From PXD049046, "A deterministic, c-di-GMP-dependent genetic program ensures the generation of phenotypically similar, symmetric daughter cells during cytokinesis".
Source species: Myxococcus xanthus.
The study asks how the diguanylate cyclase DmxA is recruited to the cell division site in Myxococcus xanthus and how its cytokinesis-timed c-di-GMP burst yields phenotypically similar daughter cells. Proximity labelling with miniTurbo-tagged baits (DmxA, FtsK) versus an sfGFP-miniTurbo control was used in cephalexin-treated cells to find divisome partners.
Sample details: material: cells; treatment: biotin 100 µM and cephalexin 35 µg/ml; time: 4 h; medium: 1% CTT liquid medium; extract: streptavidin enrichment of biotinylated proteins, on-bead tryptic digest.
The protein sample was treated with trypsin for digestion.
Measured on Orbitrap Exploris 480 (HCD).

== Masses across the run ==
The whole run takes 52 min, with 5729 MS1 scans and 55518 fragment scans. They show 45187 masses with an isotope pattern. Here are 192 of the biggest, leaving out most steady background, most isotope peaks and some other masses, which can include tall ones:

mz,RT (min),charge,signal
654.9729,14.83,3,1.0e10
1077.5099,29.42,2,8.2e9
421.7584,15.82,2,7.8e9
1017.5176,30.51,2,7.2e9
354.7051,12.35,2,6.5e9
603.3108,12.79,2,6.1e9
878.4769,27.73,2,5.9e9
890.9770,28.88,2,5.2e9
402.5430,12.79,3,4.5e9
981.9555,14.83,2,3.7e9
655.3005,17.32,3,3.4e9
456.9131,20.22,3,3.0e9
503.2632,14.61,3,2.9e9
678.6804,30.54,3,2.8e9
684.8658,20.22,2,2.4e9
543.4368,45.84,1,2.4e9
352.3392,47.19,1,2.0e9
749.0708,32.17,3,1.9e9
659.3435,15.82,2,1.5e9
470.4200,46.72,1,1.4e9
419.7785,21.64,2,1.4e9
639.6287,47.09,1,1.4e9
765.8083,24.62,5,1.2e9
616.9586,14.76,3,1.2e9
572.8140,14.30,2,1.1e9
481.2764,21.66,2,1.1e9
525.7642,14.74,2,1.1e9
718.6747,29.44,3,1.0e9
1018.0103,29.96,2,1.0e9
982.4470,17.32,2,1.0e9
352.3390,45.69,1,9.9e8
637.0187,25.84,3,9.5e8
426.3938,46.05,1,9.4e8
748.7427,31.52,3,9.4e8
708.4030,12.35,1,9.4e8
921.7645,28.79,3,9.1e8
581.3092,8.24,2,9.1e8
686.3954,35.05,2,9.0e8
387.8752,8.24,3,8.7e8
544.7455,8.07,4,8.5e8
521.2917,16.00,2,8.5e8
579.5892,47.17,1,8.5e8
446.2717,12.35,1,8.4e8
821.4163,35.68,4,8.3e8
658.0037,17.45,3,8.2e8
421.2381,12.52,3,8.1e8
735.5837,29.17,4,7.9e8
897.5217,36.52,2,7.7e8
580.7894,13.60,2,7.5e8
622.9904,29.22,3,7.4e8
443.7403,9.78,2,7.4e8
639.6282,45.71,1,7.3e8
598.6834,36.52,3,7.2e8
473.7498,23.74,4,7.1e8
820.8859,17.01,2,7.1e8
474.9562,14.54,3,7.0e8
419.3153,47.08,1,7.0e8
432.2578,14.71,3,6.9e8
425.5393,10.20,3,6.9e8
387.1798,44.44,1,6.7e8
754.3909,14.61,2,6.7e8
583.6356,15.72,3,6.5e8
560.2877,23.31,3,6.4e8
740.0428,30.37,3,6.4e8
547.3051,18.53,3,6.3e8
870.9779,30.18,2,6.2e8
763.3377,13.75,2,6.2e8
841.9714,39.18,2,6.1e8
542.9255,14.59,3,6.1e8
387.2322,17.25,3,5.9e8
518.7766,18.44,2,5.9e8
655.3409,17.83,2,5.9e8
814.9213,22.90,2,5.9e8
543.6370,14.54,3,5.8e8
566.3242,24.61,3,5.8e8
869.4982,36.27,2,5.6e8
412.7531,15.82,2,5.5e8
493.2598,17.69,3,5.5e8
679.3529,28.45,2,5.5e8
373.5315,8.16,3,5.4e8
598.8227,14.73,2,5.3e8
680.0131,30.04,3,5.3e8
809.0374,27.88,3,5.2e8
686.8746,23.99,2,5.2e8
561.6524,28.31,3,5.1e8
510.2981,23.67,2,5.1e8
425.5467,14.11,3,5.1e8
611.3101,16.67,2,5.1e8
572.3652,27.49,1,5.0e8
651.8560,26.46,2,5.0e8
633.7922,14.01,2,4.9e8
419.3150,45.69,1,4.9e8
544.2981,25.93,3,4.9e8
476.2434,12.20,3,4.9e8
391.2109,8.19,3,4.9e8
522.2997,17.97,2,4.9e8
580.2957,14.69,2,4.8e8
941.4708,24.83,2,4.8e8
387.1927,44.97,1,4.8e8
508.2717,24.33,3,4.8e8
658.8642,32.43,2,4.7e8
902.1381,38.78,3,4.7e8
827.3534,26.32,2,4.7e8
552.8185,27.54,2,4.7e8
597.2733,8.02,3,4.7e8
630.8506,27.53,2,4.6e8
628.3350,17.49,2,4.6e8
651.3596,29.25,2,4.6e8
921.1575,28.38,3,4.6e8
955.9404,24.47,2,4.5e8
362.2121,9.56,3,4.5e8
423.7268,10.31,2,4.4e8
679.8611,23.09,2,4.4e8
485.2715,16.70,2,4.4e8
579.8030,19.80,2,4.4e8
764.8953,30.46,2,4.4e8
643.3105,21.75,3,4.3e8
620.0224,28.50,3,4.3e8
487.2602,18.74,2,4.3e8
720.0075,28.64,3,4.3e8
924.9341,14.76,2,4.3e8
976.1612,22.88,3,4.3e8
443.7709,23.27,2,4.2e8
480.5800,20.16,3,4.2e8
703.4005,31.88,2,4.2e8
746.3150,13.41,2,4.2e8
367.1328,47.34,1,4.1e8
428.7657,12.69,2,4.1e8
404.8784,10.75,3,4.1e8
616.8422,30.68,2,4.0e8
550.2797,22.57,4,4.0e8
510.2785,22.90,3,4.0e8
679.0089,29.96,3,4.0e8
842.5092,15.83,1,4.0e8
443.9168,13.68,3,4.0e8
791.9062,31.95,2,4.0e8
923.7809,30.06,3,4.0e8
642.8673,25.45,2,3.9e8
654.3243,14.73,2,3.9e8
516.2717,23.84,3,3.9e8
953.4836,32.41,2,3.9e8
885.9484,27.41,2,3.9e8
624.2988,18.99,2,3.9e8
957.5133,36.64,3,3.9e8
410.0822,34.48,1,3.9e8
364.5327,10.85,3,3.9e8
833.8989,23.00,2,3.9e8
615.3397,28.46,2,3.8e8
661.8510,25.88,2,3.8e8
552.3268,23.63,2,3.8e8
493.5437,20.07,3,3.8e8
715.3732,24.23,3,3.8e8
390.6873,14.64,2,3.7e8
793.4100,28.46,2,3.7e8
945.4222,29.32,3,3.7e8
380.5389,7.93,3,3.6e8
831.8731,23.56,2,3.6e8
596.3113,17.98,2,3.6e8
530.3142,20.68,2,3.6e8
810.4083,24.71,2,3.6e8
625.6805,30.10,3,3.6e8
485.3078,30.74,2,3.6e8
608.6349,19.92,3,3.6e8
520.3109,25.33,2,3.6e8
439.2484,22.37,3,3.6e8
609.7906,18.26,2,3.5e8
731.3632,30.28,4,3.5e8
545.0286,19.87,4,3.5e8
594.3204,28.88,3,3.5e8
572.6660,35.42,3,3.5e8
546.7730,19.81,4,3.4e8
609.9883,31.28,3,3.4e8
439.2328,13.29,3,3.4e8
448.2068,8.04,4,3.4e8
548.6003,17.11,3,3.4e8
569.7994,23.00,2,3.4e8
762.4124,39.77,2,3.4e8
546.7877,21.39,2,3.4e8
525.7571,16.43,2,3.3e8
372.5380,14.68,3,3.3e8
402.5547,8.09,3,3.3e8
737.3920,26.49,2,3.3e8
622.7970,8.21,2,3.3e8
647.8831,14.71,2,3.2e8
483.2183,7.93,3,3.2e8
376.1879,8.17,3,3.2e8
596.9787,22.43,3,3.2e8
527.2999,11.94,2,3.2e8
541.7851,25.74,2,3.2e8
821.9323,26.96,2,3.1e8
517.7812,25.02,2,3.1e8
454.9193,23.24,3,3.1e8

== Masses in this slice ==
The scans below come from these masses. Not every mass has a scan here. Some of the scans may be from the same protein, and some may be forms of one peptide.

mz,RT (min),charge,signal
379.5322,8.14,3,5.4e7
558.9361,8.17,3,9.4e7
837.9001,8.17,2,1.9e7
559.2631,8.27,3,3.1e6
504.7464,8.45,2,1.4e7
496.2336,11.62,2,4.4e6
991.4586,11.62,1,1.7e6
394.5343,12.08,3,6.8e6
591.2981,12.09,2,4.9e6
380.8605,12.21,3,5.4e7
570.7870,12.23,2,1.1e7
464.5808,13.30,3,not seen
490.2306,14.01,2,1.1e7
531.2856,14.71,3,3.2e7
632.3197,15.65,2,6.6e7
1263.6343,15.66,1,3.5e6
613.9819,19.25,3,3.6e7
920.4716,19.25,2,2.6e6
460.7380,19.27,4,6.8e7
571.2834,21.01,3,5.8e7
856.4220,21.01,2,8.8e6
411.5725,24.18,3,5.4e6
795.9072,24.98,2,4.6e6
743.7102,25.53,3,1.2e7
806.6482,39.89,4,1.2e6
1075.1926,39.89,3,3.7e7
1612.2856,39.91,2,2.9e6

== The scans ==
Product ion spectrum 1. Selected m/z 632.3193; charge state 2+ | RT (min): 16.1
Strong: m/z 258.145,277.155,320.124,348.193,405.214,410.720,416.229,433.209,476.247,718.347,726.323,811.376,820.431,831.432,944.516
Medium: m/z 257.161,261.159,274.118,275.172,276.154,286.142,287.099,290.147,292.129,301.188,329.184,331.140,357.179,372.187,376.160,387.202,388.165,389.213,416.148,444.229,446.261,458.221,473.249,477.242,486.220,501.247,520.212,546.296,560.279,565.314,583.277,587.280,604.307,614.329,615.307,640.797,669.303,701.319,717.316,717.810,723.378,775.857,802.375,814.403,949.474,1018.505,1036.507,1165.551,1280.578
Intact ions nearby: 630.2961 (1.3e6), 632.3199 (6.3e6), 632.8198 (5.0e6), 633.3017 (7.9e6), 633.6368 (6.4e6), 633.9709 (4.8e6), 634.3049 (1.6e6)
Shortlist:
1) GDFIINQSNQK 0.99
Protein: Elongation factor G 1 (fusA1, Q1D9P5)
Ion assignments: {"y2-H2O": 257.161, "y2-NH3": 258.145, "y2": 275.172, "a3": 292.129, "b3": 320.124, "y3-NH3": 372.187, "y3": 389.213, "a4": 405.214, "b4": 433.209, "y4": 476.247, "b5": 546.296, "y5-NH3": 587.280, "y5": 604.307, "y6-NH3": 701.319, "y6": 718.347, "y7-NH3": 814.403, "y7": 831.432, "y8": 944.516}
Another precursor seems to contribute: YLAVNGDESEPGTFKDR (3+, m/z 633.30): b2 277.155, y2 290.147, b3 348.193, y6 723.378, y7 820.431, y8 949.474, y9 1036.507, y10 1165.551, y11 1280.578

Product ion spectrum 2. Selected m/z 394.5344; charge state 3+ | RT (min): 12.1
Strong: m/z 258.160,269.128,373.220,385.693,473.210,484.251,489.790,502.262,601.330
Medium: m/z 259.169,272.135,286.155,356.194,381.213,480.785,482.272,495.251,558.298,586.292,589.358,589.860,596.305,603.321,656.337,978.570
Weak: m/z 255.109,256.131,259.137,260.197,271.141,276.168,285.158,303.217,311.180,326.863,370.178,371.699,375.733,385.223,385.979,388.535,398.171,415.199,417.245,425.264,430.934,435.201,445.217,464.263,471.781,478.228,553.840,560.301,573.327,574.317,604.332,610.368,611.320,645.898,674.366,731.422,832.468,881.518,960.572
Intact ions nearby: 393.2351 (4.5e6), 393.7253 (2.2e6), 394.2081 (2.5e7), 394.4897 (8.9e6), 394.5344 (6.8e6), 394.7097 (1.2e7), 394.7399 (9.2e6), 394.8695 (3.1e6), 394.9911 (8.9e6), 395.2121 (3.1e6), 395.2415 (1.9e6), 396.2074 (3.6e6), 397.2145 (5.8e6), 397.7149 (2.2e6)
Shortlist:
1) DRSNLTNFSK 0.90
Protein: Elongation factor G 1 (fusA1, Q1D9P5)
Ion assignments: {"b2-NH3": 255.109, "b2": 272.135, "y9+++": 356.194, "y3": 381.213, "p-H2O+++": 388.535, "a4": 445.217, "b4": 473.210, "y4-NH3": 478.228, "y4": 495.251, "a5": 558.298, "b5": 586.292, "y5": 596.305}

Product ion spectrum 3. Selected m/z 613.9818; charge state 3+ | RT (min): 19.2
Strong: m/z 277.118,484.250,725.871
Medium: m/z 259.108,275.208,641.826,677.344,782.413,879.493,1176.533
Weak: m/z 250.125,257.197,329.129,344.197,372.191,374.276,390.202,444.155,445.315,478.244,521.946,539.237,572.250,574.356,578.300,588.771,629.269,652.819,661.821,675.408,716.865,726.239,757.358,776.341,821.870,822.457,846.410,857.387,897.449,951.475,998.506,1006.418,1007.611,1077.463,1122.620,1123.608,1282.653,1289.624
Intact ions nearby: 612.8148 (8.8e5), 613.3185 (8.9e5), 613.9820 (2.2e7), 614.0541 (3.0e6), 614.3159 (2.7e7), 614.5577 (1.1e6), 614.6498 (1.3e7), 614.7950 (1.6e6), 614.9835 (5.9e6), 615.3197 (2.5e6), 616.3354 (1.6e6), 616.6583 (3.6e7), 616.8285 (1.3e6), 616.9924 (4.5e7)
Shortlist:
1) EFIPAC(+57.02)DKGFTEAVKK 0.99
Protein: Elongation factor G 1 (fusA1, Q1D9P5)
Ion assignments: {"y2-H2O": 257.197, "b2-H2O": 259.108, "y2": 275.208, "b2": 277.118, "int(PAC(+57.02))": 329.129, "b3-H2O": 372.191, "y3": 374.276, "b3": 390.202, "int(PAC(+57.02)D)": 444.155, "y4": 445.315, "y13+++": 484.250, "y14+++": 521.946, "int(PAC(+57.02)DK)": 572.250, "y5": 574.356, "int(PAC(+57.02)DKG)": 629.269, "y11++": 641.826, "y6": 675.408, "y12++": 677.344, "y13-H2O++": 716.865, "y13++": 725.871, "y14++": 782.413, "y8": 879.493, "y10": 1122.620, "y11": 1282.653}

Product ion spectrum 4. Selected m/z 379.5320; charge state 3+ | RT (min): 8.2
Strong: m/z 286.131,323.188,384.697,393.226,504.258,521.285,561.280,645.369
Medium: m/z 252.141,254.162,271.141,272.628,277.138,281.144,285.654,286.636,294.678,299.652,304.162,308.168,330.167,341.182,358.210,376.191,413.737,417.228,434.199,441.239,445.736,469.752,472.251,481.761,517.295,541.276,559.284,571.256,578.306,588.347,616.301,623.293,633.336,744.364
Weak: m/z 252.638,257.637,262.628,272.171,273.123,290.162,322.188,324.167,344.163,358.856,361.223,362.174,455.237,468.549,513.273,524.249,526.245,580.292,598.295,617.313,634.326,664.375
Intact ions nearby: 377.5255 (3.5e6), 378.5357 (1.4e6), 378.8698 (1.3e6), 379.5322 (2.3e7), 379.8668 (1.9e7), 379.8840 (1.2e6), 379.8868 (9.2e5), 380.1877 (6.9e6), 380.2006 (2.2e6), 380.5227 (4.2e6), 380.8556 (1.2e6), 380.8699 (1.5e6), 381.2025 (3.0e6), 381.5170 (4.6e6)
Shortlist:
1) KQTGGSGQFAR 0.99
Protein: Elongation factor G 1 (fusA1, Q1D9P5)
Ion assignments: {"b6-H2O++": 271.141, "y5-NH3++": 281.144, "b7-H2O++": 299.652, "y6-H2O++": 324.167, "b3-NH3": 341.182, "b3": 358.210, "y3": 393.226, "b5": 472.251, "y4-NH3": 504.258, "y4": 521.285, "b6-H2O": 541.276, "b6": 559.284, "y5-NH3": 561.280, "y5": 578.306, "b7-H2O": 598.295, "b7": 616.301, "b8": 744.364}

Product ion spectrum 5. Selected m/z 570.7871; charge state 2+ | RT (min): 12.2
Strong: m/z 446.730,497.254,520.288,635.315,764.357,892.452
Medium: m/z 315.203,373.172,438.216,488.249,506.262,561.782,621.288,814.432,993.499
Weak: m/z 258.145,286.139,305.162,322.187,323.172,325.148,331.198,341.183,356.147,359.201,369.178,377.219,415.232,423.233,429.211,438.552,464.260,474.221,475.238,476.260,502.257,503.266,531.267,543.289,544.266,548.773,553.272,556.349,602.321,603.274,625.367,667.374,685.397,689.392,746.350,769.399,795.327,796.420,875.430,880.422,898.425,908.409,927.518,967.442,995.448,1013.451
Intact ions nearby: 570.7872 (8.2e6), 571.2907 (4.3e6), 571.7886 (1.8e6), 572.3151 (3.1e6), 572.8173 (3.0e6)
Shortlist:
1) FTKEDPTFR 0.99
Protein: Elongation factor G 1 (fusA1, Q1D9P5)
Ion assignments: {"int(KE)": 258.145, "y2-NH3": 305.162, "y2": 322.187, "int(KED)": 373.172, "b3": 377.219, "y3": 423.233, "y7-NH3++": 438.216, "y7++": 446.730, "int(TKED)": 474.221, "b4-H2O": 488.249, "y8++": 497.254, "y4-NH3": 503.266, "b4": 506.262, "y4": 520.288, "p-H2O++": 561.782, "b5-H2O": 603.274, "b5": 621.288, "y5": 635.315, "y6-H2O": 746.350, "y6": 764.357, "y7-NH3": 875.430, "y7": 892.452, "y8": 993.499}

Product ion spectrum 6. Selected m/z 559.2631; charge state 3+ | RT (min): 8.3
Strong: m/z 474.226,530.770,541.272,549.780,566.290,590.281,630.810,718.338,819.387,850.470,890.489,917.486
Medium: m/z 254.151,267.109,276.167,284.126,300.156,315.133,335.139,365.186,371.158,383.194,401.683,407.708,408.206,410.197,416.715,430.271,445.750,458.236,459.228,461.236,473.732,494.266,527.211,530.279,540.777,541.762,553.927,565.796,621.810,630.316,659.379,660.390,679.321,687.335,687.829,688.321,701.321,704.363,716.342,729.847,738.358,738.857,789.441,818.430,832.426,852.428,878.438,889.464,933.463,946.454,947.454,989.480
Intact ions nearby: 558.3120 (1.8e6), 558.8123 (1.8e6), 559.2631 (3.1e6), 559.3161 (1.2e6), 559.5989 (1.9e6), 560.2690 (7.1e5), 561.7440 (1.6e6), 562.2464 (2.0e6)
Shortlist:
1) EATNEALDQKN(+0.98)NEAK 0.80
2) EATNEALDQKNN(+0.98)EAK 0.20
Too few site-determining ions to place the modification firmly.
Protein: Elongation factor G 1 (fusA1, Q1D9P5)
Ion assignments (first sequence): {"b3-H2O": 284.126, "int(ALD)": 300.156, "int(NEA)": 315.133, "y7-H2O++": 407.708, "y7-NH3++": 408.206, "y7++": 416.715, "y4": 461.236, "y8++": 474.226, "b5-H2O": 527.211, "y9++": 530.770, "b10-H2O++": 541.762, "y10++": 566.290, "y11-H2O++": 621.810, "y11++": 630.810, "y12-NH3++": 679.321, "y6-NH3": 687.335, "y12++": 687.829, "y6": 704.363, "y13-NH3++": 729.847, "y13++": 738.358, "y13++ isotope": 738.857, "y7": 832.426, "y8": 947.454}

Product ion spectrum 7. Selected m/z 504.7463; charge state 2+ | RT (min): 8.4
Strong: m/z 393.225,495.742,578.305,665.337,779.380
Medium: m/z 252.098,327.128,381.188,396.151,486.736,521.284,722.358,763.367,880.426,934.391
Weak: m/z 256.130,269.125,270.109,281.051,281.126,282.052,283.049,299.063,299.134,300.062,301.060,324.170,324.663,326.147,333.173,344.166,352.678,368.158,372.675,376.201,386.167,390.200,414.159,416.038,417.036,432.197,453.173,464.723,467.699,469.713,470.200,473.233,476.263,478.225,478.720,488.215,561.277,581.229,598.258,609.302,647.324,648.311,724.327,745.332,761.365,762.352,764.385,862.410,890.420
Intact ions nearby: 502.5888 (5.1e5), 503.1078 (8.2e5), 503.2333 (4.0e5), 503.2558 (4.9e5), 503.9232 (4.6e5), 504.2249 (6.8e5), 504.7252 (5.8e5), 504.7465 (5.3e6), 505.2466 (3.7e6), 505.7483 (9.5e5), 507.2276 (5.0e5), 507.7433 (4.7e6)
Relative to scan 4, the neutral mass is about 128.10 Da lighter. Shared peaks include scan 4's y3, y4 and y5. Moved by the same mass: scan 4's b7 to 488.215 (b6 here).
Shortlist:
1) QTGGSGQFAR 0.99
Protein: Elongation factor G 1 (fusA1, Q1D9P5)
Ion assignments: {"b3-H2O": 269.125, "b3-NH3": 270.109, "y6-H2O++": 324.170, "y6-NH3++": 324.663, "b4-H2O": 326.147, "b4-NH3": 327.128, "y6++": 333.173, "y7-H2O++": 352.678, "y3-NH3": 376.201, "y8-H2O++": 381.188, "y3": 393.225, "b5-NH3": 414.159, "b6-H2O": 470.200, "b6": 488.215, "p-H2O++": 495.742, "y4": 521.284, "y5-NH3": 561.277, "y5": 578.305, "b7-H2O": 598.258, "y6-H2O": 647.324, "y6-NH3": 648.311, "y6": 665.337, "y7": 722.358, "b8-H2O": 745.332, "y8-H2O": 761.365, "y8-NH3": 762.352, "y8": 779.380, "y9-H2O": 862.410, "y9": 880.426}

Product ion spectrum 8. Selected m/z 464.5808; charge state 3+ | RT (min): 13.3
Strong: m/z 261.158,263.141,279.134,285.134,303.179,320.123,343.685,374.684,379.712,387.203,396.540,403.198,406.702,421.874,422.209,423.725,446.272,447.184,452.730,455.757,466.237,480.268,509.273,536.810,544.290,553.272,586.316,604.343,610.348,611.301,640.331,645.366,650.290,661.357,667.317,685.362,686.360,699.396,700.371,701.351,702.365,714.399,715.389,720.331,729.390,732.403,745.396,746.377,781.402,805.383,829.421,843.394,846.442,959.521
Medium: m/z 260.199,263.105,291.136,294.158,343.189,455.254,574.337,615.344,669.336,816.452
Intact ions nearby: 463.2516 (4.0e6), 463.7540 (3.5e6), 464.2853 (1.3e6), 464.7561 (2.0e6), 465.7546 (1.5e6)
Against scan 1, the neutral mass is about 128.10 Da heavier. Recurring here: scan 1's b3. Shifted by that mass: that scan's y4 to 604.343 (y5 here), y5 to 732.403 (y6 here), y6 to 846.442 (y7 here), y7 to 959.521 (y8 here).
Shortlist:
1) GDFIINQSNQKK 0.99
Protein: Elongation factor G 1 (fusA1, Q1D9P5)
Ion assignments: {"y5-NH3++": 294.158, "b3": 320.123, "y7++": 423.725, "y8++": 480.268, "y9++": 536.810, "y5": 604.343, "y10++": 610.348, "y6-H2O": 714.399, "y6": 732.403, "y7-NH3": 829.421, "y7": 846.442, "y8": 959.521}

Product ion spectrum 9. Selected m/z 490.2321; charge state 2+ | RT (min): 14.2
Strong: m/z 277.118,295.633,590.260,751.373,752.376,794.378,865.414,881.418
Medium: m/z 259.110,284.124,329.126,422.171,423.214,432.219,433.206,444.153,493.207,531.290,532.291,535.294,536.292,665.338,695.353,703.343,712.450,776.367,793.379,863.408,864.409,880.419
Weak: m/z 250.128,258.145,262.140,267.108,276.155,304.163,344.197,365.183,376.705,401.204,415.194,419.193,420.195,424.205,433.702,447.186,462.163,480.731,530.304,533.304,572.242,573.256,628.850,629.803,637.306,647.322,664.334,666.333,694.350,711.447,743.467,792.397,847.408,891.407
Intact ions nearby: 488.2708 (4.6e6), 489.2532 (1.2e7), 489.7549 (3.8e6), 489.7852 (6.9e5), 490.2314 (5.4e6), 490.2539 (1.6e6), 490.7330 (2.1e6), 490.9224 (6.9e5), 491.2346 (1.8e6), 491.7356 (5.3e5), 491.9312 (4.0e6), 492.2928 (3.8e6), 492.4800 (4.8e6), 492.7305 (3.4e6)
Against scan 3, this peptide measures about 860.47 Da lighter. The peaks in common include scan 3's b2. Moved by the same mass, divided by the ion's charge: scan 3's y10 to 262.140 (y2 here), y11 to 422.171 (y3 here), y13++ to 295.633 (y5++ here).
Shortlist:
1) EFIPAC(+57.02)DK 0.99
Protein: Elongation factor G 1 (fusA1, Q1D9P5)
Ion assignments: {"b2-H2O": 259.110, "y2": 262.140, "b2": 277.118, "y5++": 295.633, "int(PAC(+57.02))": 329.126, "y3": 422.171, "int(PAC(+57.02)D)": 444.153, "y4": 493.207, "y5": 590.260, "y6": 703.343}
Another precursor seems to contribute: LAEELGMSK (2+, m/z 489.25): y3 365.183, y5 535.294, y6 664.334, y7 793.379, y8 864.409

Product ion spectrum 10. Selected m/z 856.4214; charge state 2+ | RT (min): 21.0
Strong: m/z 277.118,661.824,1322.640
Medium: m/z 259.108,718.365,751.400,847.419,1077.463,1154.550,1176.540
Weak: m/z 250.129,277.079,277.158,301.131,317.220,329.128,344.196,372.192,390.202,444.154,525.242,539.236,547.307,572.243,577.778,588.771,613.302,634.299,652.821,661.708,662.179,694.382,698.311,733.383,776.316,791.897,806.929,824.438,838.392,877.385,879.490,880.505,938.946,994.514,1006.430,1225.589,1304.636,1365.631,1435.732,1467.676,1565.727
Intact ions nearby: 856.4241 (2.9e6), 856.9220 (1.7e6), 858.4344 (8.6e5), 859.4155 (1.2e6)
Against scan 3, the neutral mass is about 128.10 Da lighter. Shared peaks include that scan's b2 and b3. Shifted by that mass: scan 3's y4 to 317.220 (y3 here), y6 to 547.307 (y5 here), y8 to 751.400 (y7 here), y10 to 994.514 (y9 here), y11 to 1154.550 (y10 here).
Shortlist:
1) EFIPAC(+57.02)DKGFTEAVK 0.99
Protein: Elongation factor G 1 (fusA1, Q1D9P5)
Ion assignments: {"b2-H2O": 259.108, "b2": 277.118, "y3": 317.220, "int(PAC(+57.02))": 329.128, "b3-H2O": 372.192, "b3": 390.202, "int(PAC(+57.02)D)": 444.154, "y5": 547.307, "y10++": 577.778, "y11++": 613.302, "y12-H2O++": 652.821, "y12++": 661.824, "y6": 694.382, "b12++": 698.311, "y13++": 718.365, "y7-H2O": 733.383, "y7": 751.400, "y14++": 791.897, "p-H2O++": 847.419, "y8": 879.490, "y9": 994.514, "y10": 1154.550, "y11": 1225.589, "y12-H2O": 1304.636, "y12": 1322.640, "y13": 1435.732, "b14": 1565.727}

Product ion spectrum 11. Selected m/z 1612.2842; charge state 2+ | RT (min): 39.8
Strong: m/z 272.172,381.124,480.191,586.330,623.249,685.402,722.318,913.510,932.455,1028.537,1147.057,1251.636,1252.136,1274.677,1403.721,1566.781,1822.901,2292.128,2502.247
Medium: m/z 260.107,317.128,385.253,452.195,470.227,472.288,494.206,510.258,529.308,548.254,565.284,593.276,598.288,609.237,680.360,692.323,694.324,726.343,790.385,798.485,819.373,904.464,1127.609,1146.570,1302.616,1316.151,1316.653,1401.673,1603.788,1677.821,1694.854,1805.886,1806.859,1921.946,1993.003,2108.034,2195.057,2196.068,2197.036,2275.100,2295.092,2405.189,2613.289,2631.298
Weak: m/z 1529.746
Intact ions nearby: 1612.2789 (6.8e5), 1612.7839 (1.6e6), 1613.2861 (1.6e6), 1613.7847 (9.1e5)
Shortlist:
1) VC(+57.02)GYIEPLPSDAVQQYEFVDDIVGGSIPR 0.99
Protein: Elongation factor G 1 (fusA1, Q1D9P5)
Ion assignments: {"b2": 260.107, "y2": 272.172, "b3": 317.128, "int(C(+57.02)GY)": 381.124, "y3": 385.253, "a4": 452.195, "int(PSDAV)": 470.227, "y4": 472.288, "b4": 480.191, "int(C(+57.02)GYI)": 494.206, "int(PLPSD)": 510.258, "y5": 529.308, "a5": 565.284, "y6": 586.330, "b5": 593.276, "int(PSDAVQ)": 598.288, "y7": 685.402, "a6": 694.324, "b6": 722.318, "y8": 798.485, "b7": 819.373, "a8": 904.464, "y9": 913.510, "b8": 932.455, "y10": 1028.537, "y11": 1127.609, "y21++": 1146.570, "y23++": 1251.636, "y23++ isotope": 1252.136, "y12": 1274.677, "b12": 1302.616, "y24++": 1316.151, "y24++ isotope": 1316.653, "b13": 1401.673, "y13": 1403.721, "b14": 1529.746, "y14": 1566.781, "p-NH3++": 1603.788, "y15-NH3": 1677.821, "y15": 1694.854, "y16-NH3": 1805.886, "y16": 1822.901, "y17": 1921.946, "y18": 1993.003, "y19": 2108.034, "y20": 2195.057, "y20 isotope": 2196.068, "y21-NH3": 2275.100, "y21": 2292.128, "y22": 2405.189, "y23": 2502.247, "y24-H2O": 2613.289, "y24": 2631.298}

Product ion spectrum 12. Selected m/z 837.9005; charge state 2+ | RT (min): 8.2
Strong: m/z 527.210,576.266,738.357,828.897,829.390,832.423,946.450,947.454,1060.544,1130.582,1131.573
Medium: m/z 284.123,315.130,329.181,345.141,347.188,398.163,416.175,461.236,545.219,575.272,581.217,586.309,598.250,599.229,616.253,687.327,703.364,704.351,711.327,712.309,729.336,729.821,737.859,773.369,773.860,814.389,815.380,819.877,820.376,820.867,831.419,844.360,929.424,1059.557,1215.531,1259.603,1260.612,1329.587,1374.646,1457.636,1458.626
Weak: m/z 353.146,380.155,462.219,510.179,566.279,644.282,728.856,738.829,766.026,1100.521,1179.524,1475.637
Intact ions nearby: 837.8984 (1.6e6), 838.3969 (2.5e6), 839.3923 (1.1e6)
Shortlist:
1) EATNEALDQKNNEAK 0.99
Protein: Elongation factor G 1 (fusA1, Q1D9P5)
Ion assignments: {"b3-H2O": 284.123, "int(NEA)": 315.130, "y3-H2O": 329.181, "y3": 347.188, "b4-H2O": 398.163, "b4": 416.175, "y4": 461.236, "b5-H2O": 527.210, "b5": 545.219, "y5": 575.272, "b6-H2O": 598.250, "b6-NH3": 599.229, "b6": 616.253, "y12++": 687.327, "y6": 703.364, "b7-H2O": 711.327, "b7-NH3": 712.309, "y13-H2O++": 728.856, "b7": 729.336, "y13++": 737.859, "y13++ isotope": 738.357, "y14++": 773.369, "y7-NH3": 814.389, "p-H2O++": 828.897, "p-NH3++": 829.390, "y7": 831.419, "b8": 844.360, "y8-NH3": 929.424, "y8": 946.450, "y9": 1059.557, "b10": 1100.521, "y10": 1130.582, "y11": 1259.603, "b13": 1457.636}

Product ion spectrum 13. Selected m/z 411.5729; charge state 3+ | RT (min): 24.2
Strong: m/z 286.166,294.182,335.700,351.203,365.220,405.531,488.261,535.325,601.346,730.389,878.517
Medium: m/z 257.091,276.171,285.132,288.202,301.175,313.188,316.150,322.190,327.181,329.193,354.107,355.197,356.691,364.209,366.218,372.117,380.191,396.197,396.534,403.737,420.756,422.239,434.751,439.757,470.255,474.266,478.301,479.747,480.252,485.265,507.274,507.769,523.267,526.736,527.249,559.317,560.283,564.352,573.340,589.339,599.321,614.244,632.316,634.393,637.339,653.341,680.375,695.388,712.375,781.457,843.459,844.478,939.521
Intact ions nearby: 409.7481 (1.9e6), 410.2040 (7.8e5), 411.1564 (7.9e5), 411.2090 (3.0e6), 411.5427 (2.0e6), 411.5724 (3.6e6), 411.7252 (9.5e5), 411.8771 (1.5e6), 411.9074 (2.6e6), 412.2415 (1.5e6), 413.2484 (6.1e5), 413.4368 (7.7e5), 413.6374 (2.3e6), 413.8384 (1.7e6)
Shortlist:
1) PEKPFVGLAFK 0.99
Protein: Elongation factor G 1 (fusA1, Q1D9P5)
Ion assignments: {"y2-H2O": 276.171, "y2": 294.182, "b3": 355.197, "y3": 365.220, "b8++": 434.751, "y8++": 439.757, "y4": 478.301, "y5": 535.325, "y10-H2O++": 559.317, "b5": 599.321, "y6": 634.393, "b6-H2O": 680.375, "y7": 781.457, "y8": 878.517, "b9": 939.521}

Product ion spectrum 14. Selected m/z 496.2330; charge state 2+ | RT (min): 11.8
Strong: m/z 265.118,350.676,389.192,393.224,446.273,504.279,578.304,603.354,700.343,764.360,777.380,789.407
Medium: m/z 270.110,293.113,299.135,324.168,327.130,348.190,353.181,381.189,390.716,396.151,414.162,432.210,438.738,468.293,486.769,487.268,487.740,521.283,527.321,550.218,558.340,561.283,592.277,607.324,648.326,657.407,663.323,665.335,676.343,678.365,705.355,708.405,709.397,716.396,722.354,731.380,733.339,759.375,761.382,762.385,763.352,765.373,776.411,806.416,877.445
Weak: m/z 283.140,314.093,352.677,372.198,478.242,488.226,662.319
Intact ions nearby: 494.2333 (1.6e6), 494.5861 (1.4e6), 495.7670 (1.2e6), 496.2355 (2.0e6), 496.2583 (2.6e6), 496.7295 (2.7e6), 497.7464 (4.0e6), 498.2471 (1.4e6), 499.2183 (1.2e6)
Compared with scan 7, the neutral mass is about 17.03 Da lighter. Recurring here: scan 7's y3, y4, y5, y6 and y7.
Shortlist:
1) (-17.03)-QTGGSGQFAR 0.99
Protein: Elongation factor G 1 (fusA1, Q1D9P5)
Ion assignments: {"b3": 270.110, "a4": 299.135, "y6-H2O++": 324.168, "b4": 327.130, "y7-H2O++": 352.677, "y8-H2O++": 381.189, "y3": 393.224, "b5-H2O": 396.151, "b5": 414.162, "y4": 521.283, "y5-NH3": 561.283, "y5": 578.304, "y6": 665.335, "y7": 722.354}

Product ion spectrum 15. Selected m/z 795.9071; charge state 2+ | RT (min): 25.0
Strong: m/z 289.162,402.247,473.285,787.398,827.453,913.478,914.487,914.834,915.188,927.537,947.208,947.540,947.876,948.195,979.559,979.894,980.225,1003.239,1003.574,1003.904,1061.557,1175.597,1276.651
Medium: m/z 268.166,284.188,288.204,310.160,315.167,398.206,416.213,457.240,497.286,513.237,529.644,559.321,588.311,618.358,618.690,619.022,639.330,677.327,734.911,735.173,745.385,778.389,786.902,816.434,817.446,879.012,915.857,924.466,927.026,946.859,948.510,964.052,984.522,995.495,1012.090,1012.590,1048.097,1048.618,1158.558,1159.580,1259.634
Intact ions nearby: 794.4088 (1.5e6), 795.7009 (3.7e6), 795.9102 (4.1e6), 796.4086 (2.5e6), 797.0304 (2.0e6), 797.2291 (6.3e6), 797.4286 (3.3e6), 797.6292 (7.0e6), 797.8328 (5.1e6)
Shortlist:
1) SNLTNFSK(+226.08)ALNR 0.90
Protein: Elongation factor G 1 (fusA1, Q1D9P5)
Ion assignments: {"y2": 289.162, "b3": 315.167, "b4-H2O": 398.206, "y3": 402.247, "b4": 416.213, "y4": 473.285, "b5-NH3": 513.237, "y8++": 588.311, "b6": 677.327, "p-H2O++": 786.902, "p-NH3++": 787.398, "y5": 827.453, "y6": 914.487, "y7": 1061.557, "y8": 1175.597, "y9-NH3": 1259.634, "y9": 1276.651}

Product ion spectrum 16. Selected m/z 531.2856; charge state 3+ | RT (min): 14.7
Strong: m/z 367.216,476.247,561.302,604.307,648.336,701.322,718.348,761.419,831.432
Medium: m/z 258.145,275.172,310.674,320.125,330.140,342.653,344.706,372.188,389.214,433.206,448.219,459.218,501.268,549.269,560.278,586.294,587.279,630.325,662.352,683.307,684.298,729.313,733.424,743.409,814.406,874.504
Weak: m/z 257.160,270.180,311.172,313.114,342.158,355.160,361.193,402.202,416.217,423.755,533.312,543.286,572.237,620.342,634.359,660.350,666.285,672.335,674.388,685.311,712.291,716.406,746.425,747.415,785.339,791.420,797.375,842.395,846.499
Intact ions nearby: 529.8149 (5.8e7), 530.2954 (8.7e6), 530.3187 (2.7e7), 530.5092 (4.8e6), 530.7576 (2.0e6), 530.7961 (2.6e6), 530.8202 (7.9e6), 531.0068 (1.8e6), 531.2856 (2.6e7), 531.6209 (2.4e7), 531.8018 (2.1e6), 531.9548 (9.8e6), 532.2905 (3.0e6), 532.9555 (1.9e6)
Relative to scan 1, this peptide measures about 328.21 Da heavier. Recurring here: scan 1's y2, y3, y4, y5, y6 and y7. Moved by the same mass: scan 1's b3 to 648.336 (b6 here), b4 to 761.419 (b7 here), b5 to 874.504 (b8 here).
Shortlist:
1) VTKGDFIINQSNQK 0.99
Protein: Elongation factor G 1 (fusA1, Q1D9P5)
Ion assignments: {"y2-H2O": 257.160, "y2-NH3": 258.145, "y2": 275.172, "int(GDF)": 320.125, "int(NQS)": 330.140, "y3-NH3": 372.188, "y3": 389.214, "int(TKGD)": 402.202, "y7++": 416.217, "int(GDFI)": 433.206, "int(KGDF)": 448.219, "y4-NH3": 459.218, "y4": 476.247, "b5": 501.268, "y5-H2O": 586.294, "y5-NH3": 587.279, "y5": 604.307, "a6": 620.342, "b6-H2O": 630.325, "b6": 648.336, "y6-NH3": 701.322, "y6": 718.348, "a7": 733.424, "b7-H2O": 743.409, "b7": 761.419, "y7-NH3": 814.406, "y7": 831.432, "b8": 874.504}

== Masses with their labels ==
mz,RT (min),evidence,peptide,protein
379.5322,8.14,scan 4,KQTGGSGQFAR,fusA1
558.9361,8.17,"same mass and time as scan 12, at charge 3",EATNEALDQKNNEAK,fusA1
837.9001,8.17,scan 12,EATNEALDQKNNEAK,fusA1
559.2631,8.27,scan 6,EATNEALDQKN(+0.98)NEAK (site uncertain),fusA1
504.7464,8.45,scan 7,QTGGSGQFAR,fusA1
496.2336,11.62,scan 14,(-17.03)-QTGGSGQFAR,fusA1
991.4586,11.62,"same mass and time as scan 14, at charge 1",(-17.03)-QTGGSGQFAR,fusA1
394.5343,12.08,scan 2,DRSNLTNFSK,fusA1
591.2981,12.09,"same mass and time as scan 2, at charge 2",DRSNLTNFSK,fusA1
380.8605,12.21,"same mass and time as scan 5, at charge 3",FTKEDPTFR,fusA1
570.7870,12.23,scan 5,FTKEDPTFR,fusA1
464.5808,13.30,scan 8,GDFIINQSNQKK,fusA1
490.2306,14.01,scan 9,EFIPAC(+57.02)DK,fusA1
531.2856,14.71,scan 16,VTKGDFIINQSNQK,fusA1
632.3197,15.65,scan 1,GDFIINQSNQK,fusA1
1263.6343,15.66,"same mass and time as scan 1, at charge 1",GDFIINQSNQK,fusA1
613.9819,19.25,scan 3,EFIPAC(+57.02)DKGFTEAVKK,fusA1
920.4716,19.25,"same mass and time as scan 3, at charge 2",EFIPAC(+57.02)DKGFTEAVKK,fusA1
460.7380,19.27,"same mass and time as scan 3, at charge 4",EFIPAC(+57.02)DKGFTEAVKK,fusA1
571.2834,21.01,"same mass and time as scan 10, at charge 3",EFIPAC(+57.02)DKGFTEAVK,fusA1
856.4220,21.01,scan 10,EFIPAC(+57.02)DKGFTEAVK,fusA1
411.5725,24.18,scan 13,PEKPFVGLAFK,fusA1
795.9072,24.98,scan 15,SNLTNFSK(+226.08)ALNR,fusA1
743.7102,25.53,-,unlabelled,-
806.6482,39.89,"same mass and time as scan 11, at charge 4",VC(+57.02)GYIEPLPSDAVQQYEFVDDIVGGSIPR,fusA1
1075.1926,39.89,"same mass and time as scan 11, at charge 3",VC(+57.02)GYIEPLPSDAVQQYEFVDDIVGGSIPR,fusA1
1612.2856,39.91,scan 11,VC(+57.02)GYIEPLPSDAVQQYEFVDDIVGGSIPR,fusA1

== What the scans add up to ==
- Scans 1, 2, 3, 4, 5, 6, 7, 8, 9, 10, 11, 12, 13, 14, 15 and 16: 14 peptides of Elongation factor G 1 (fusA1, Q1D9P5). These scans cover residues 286-300, 307-317, 336-350, 416-438 and 498-553 of its 704 residues.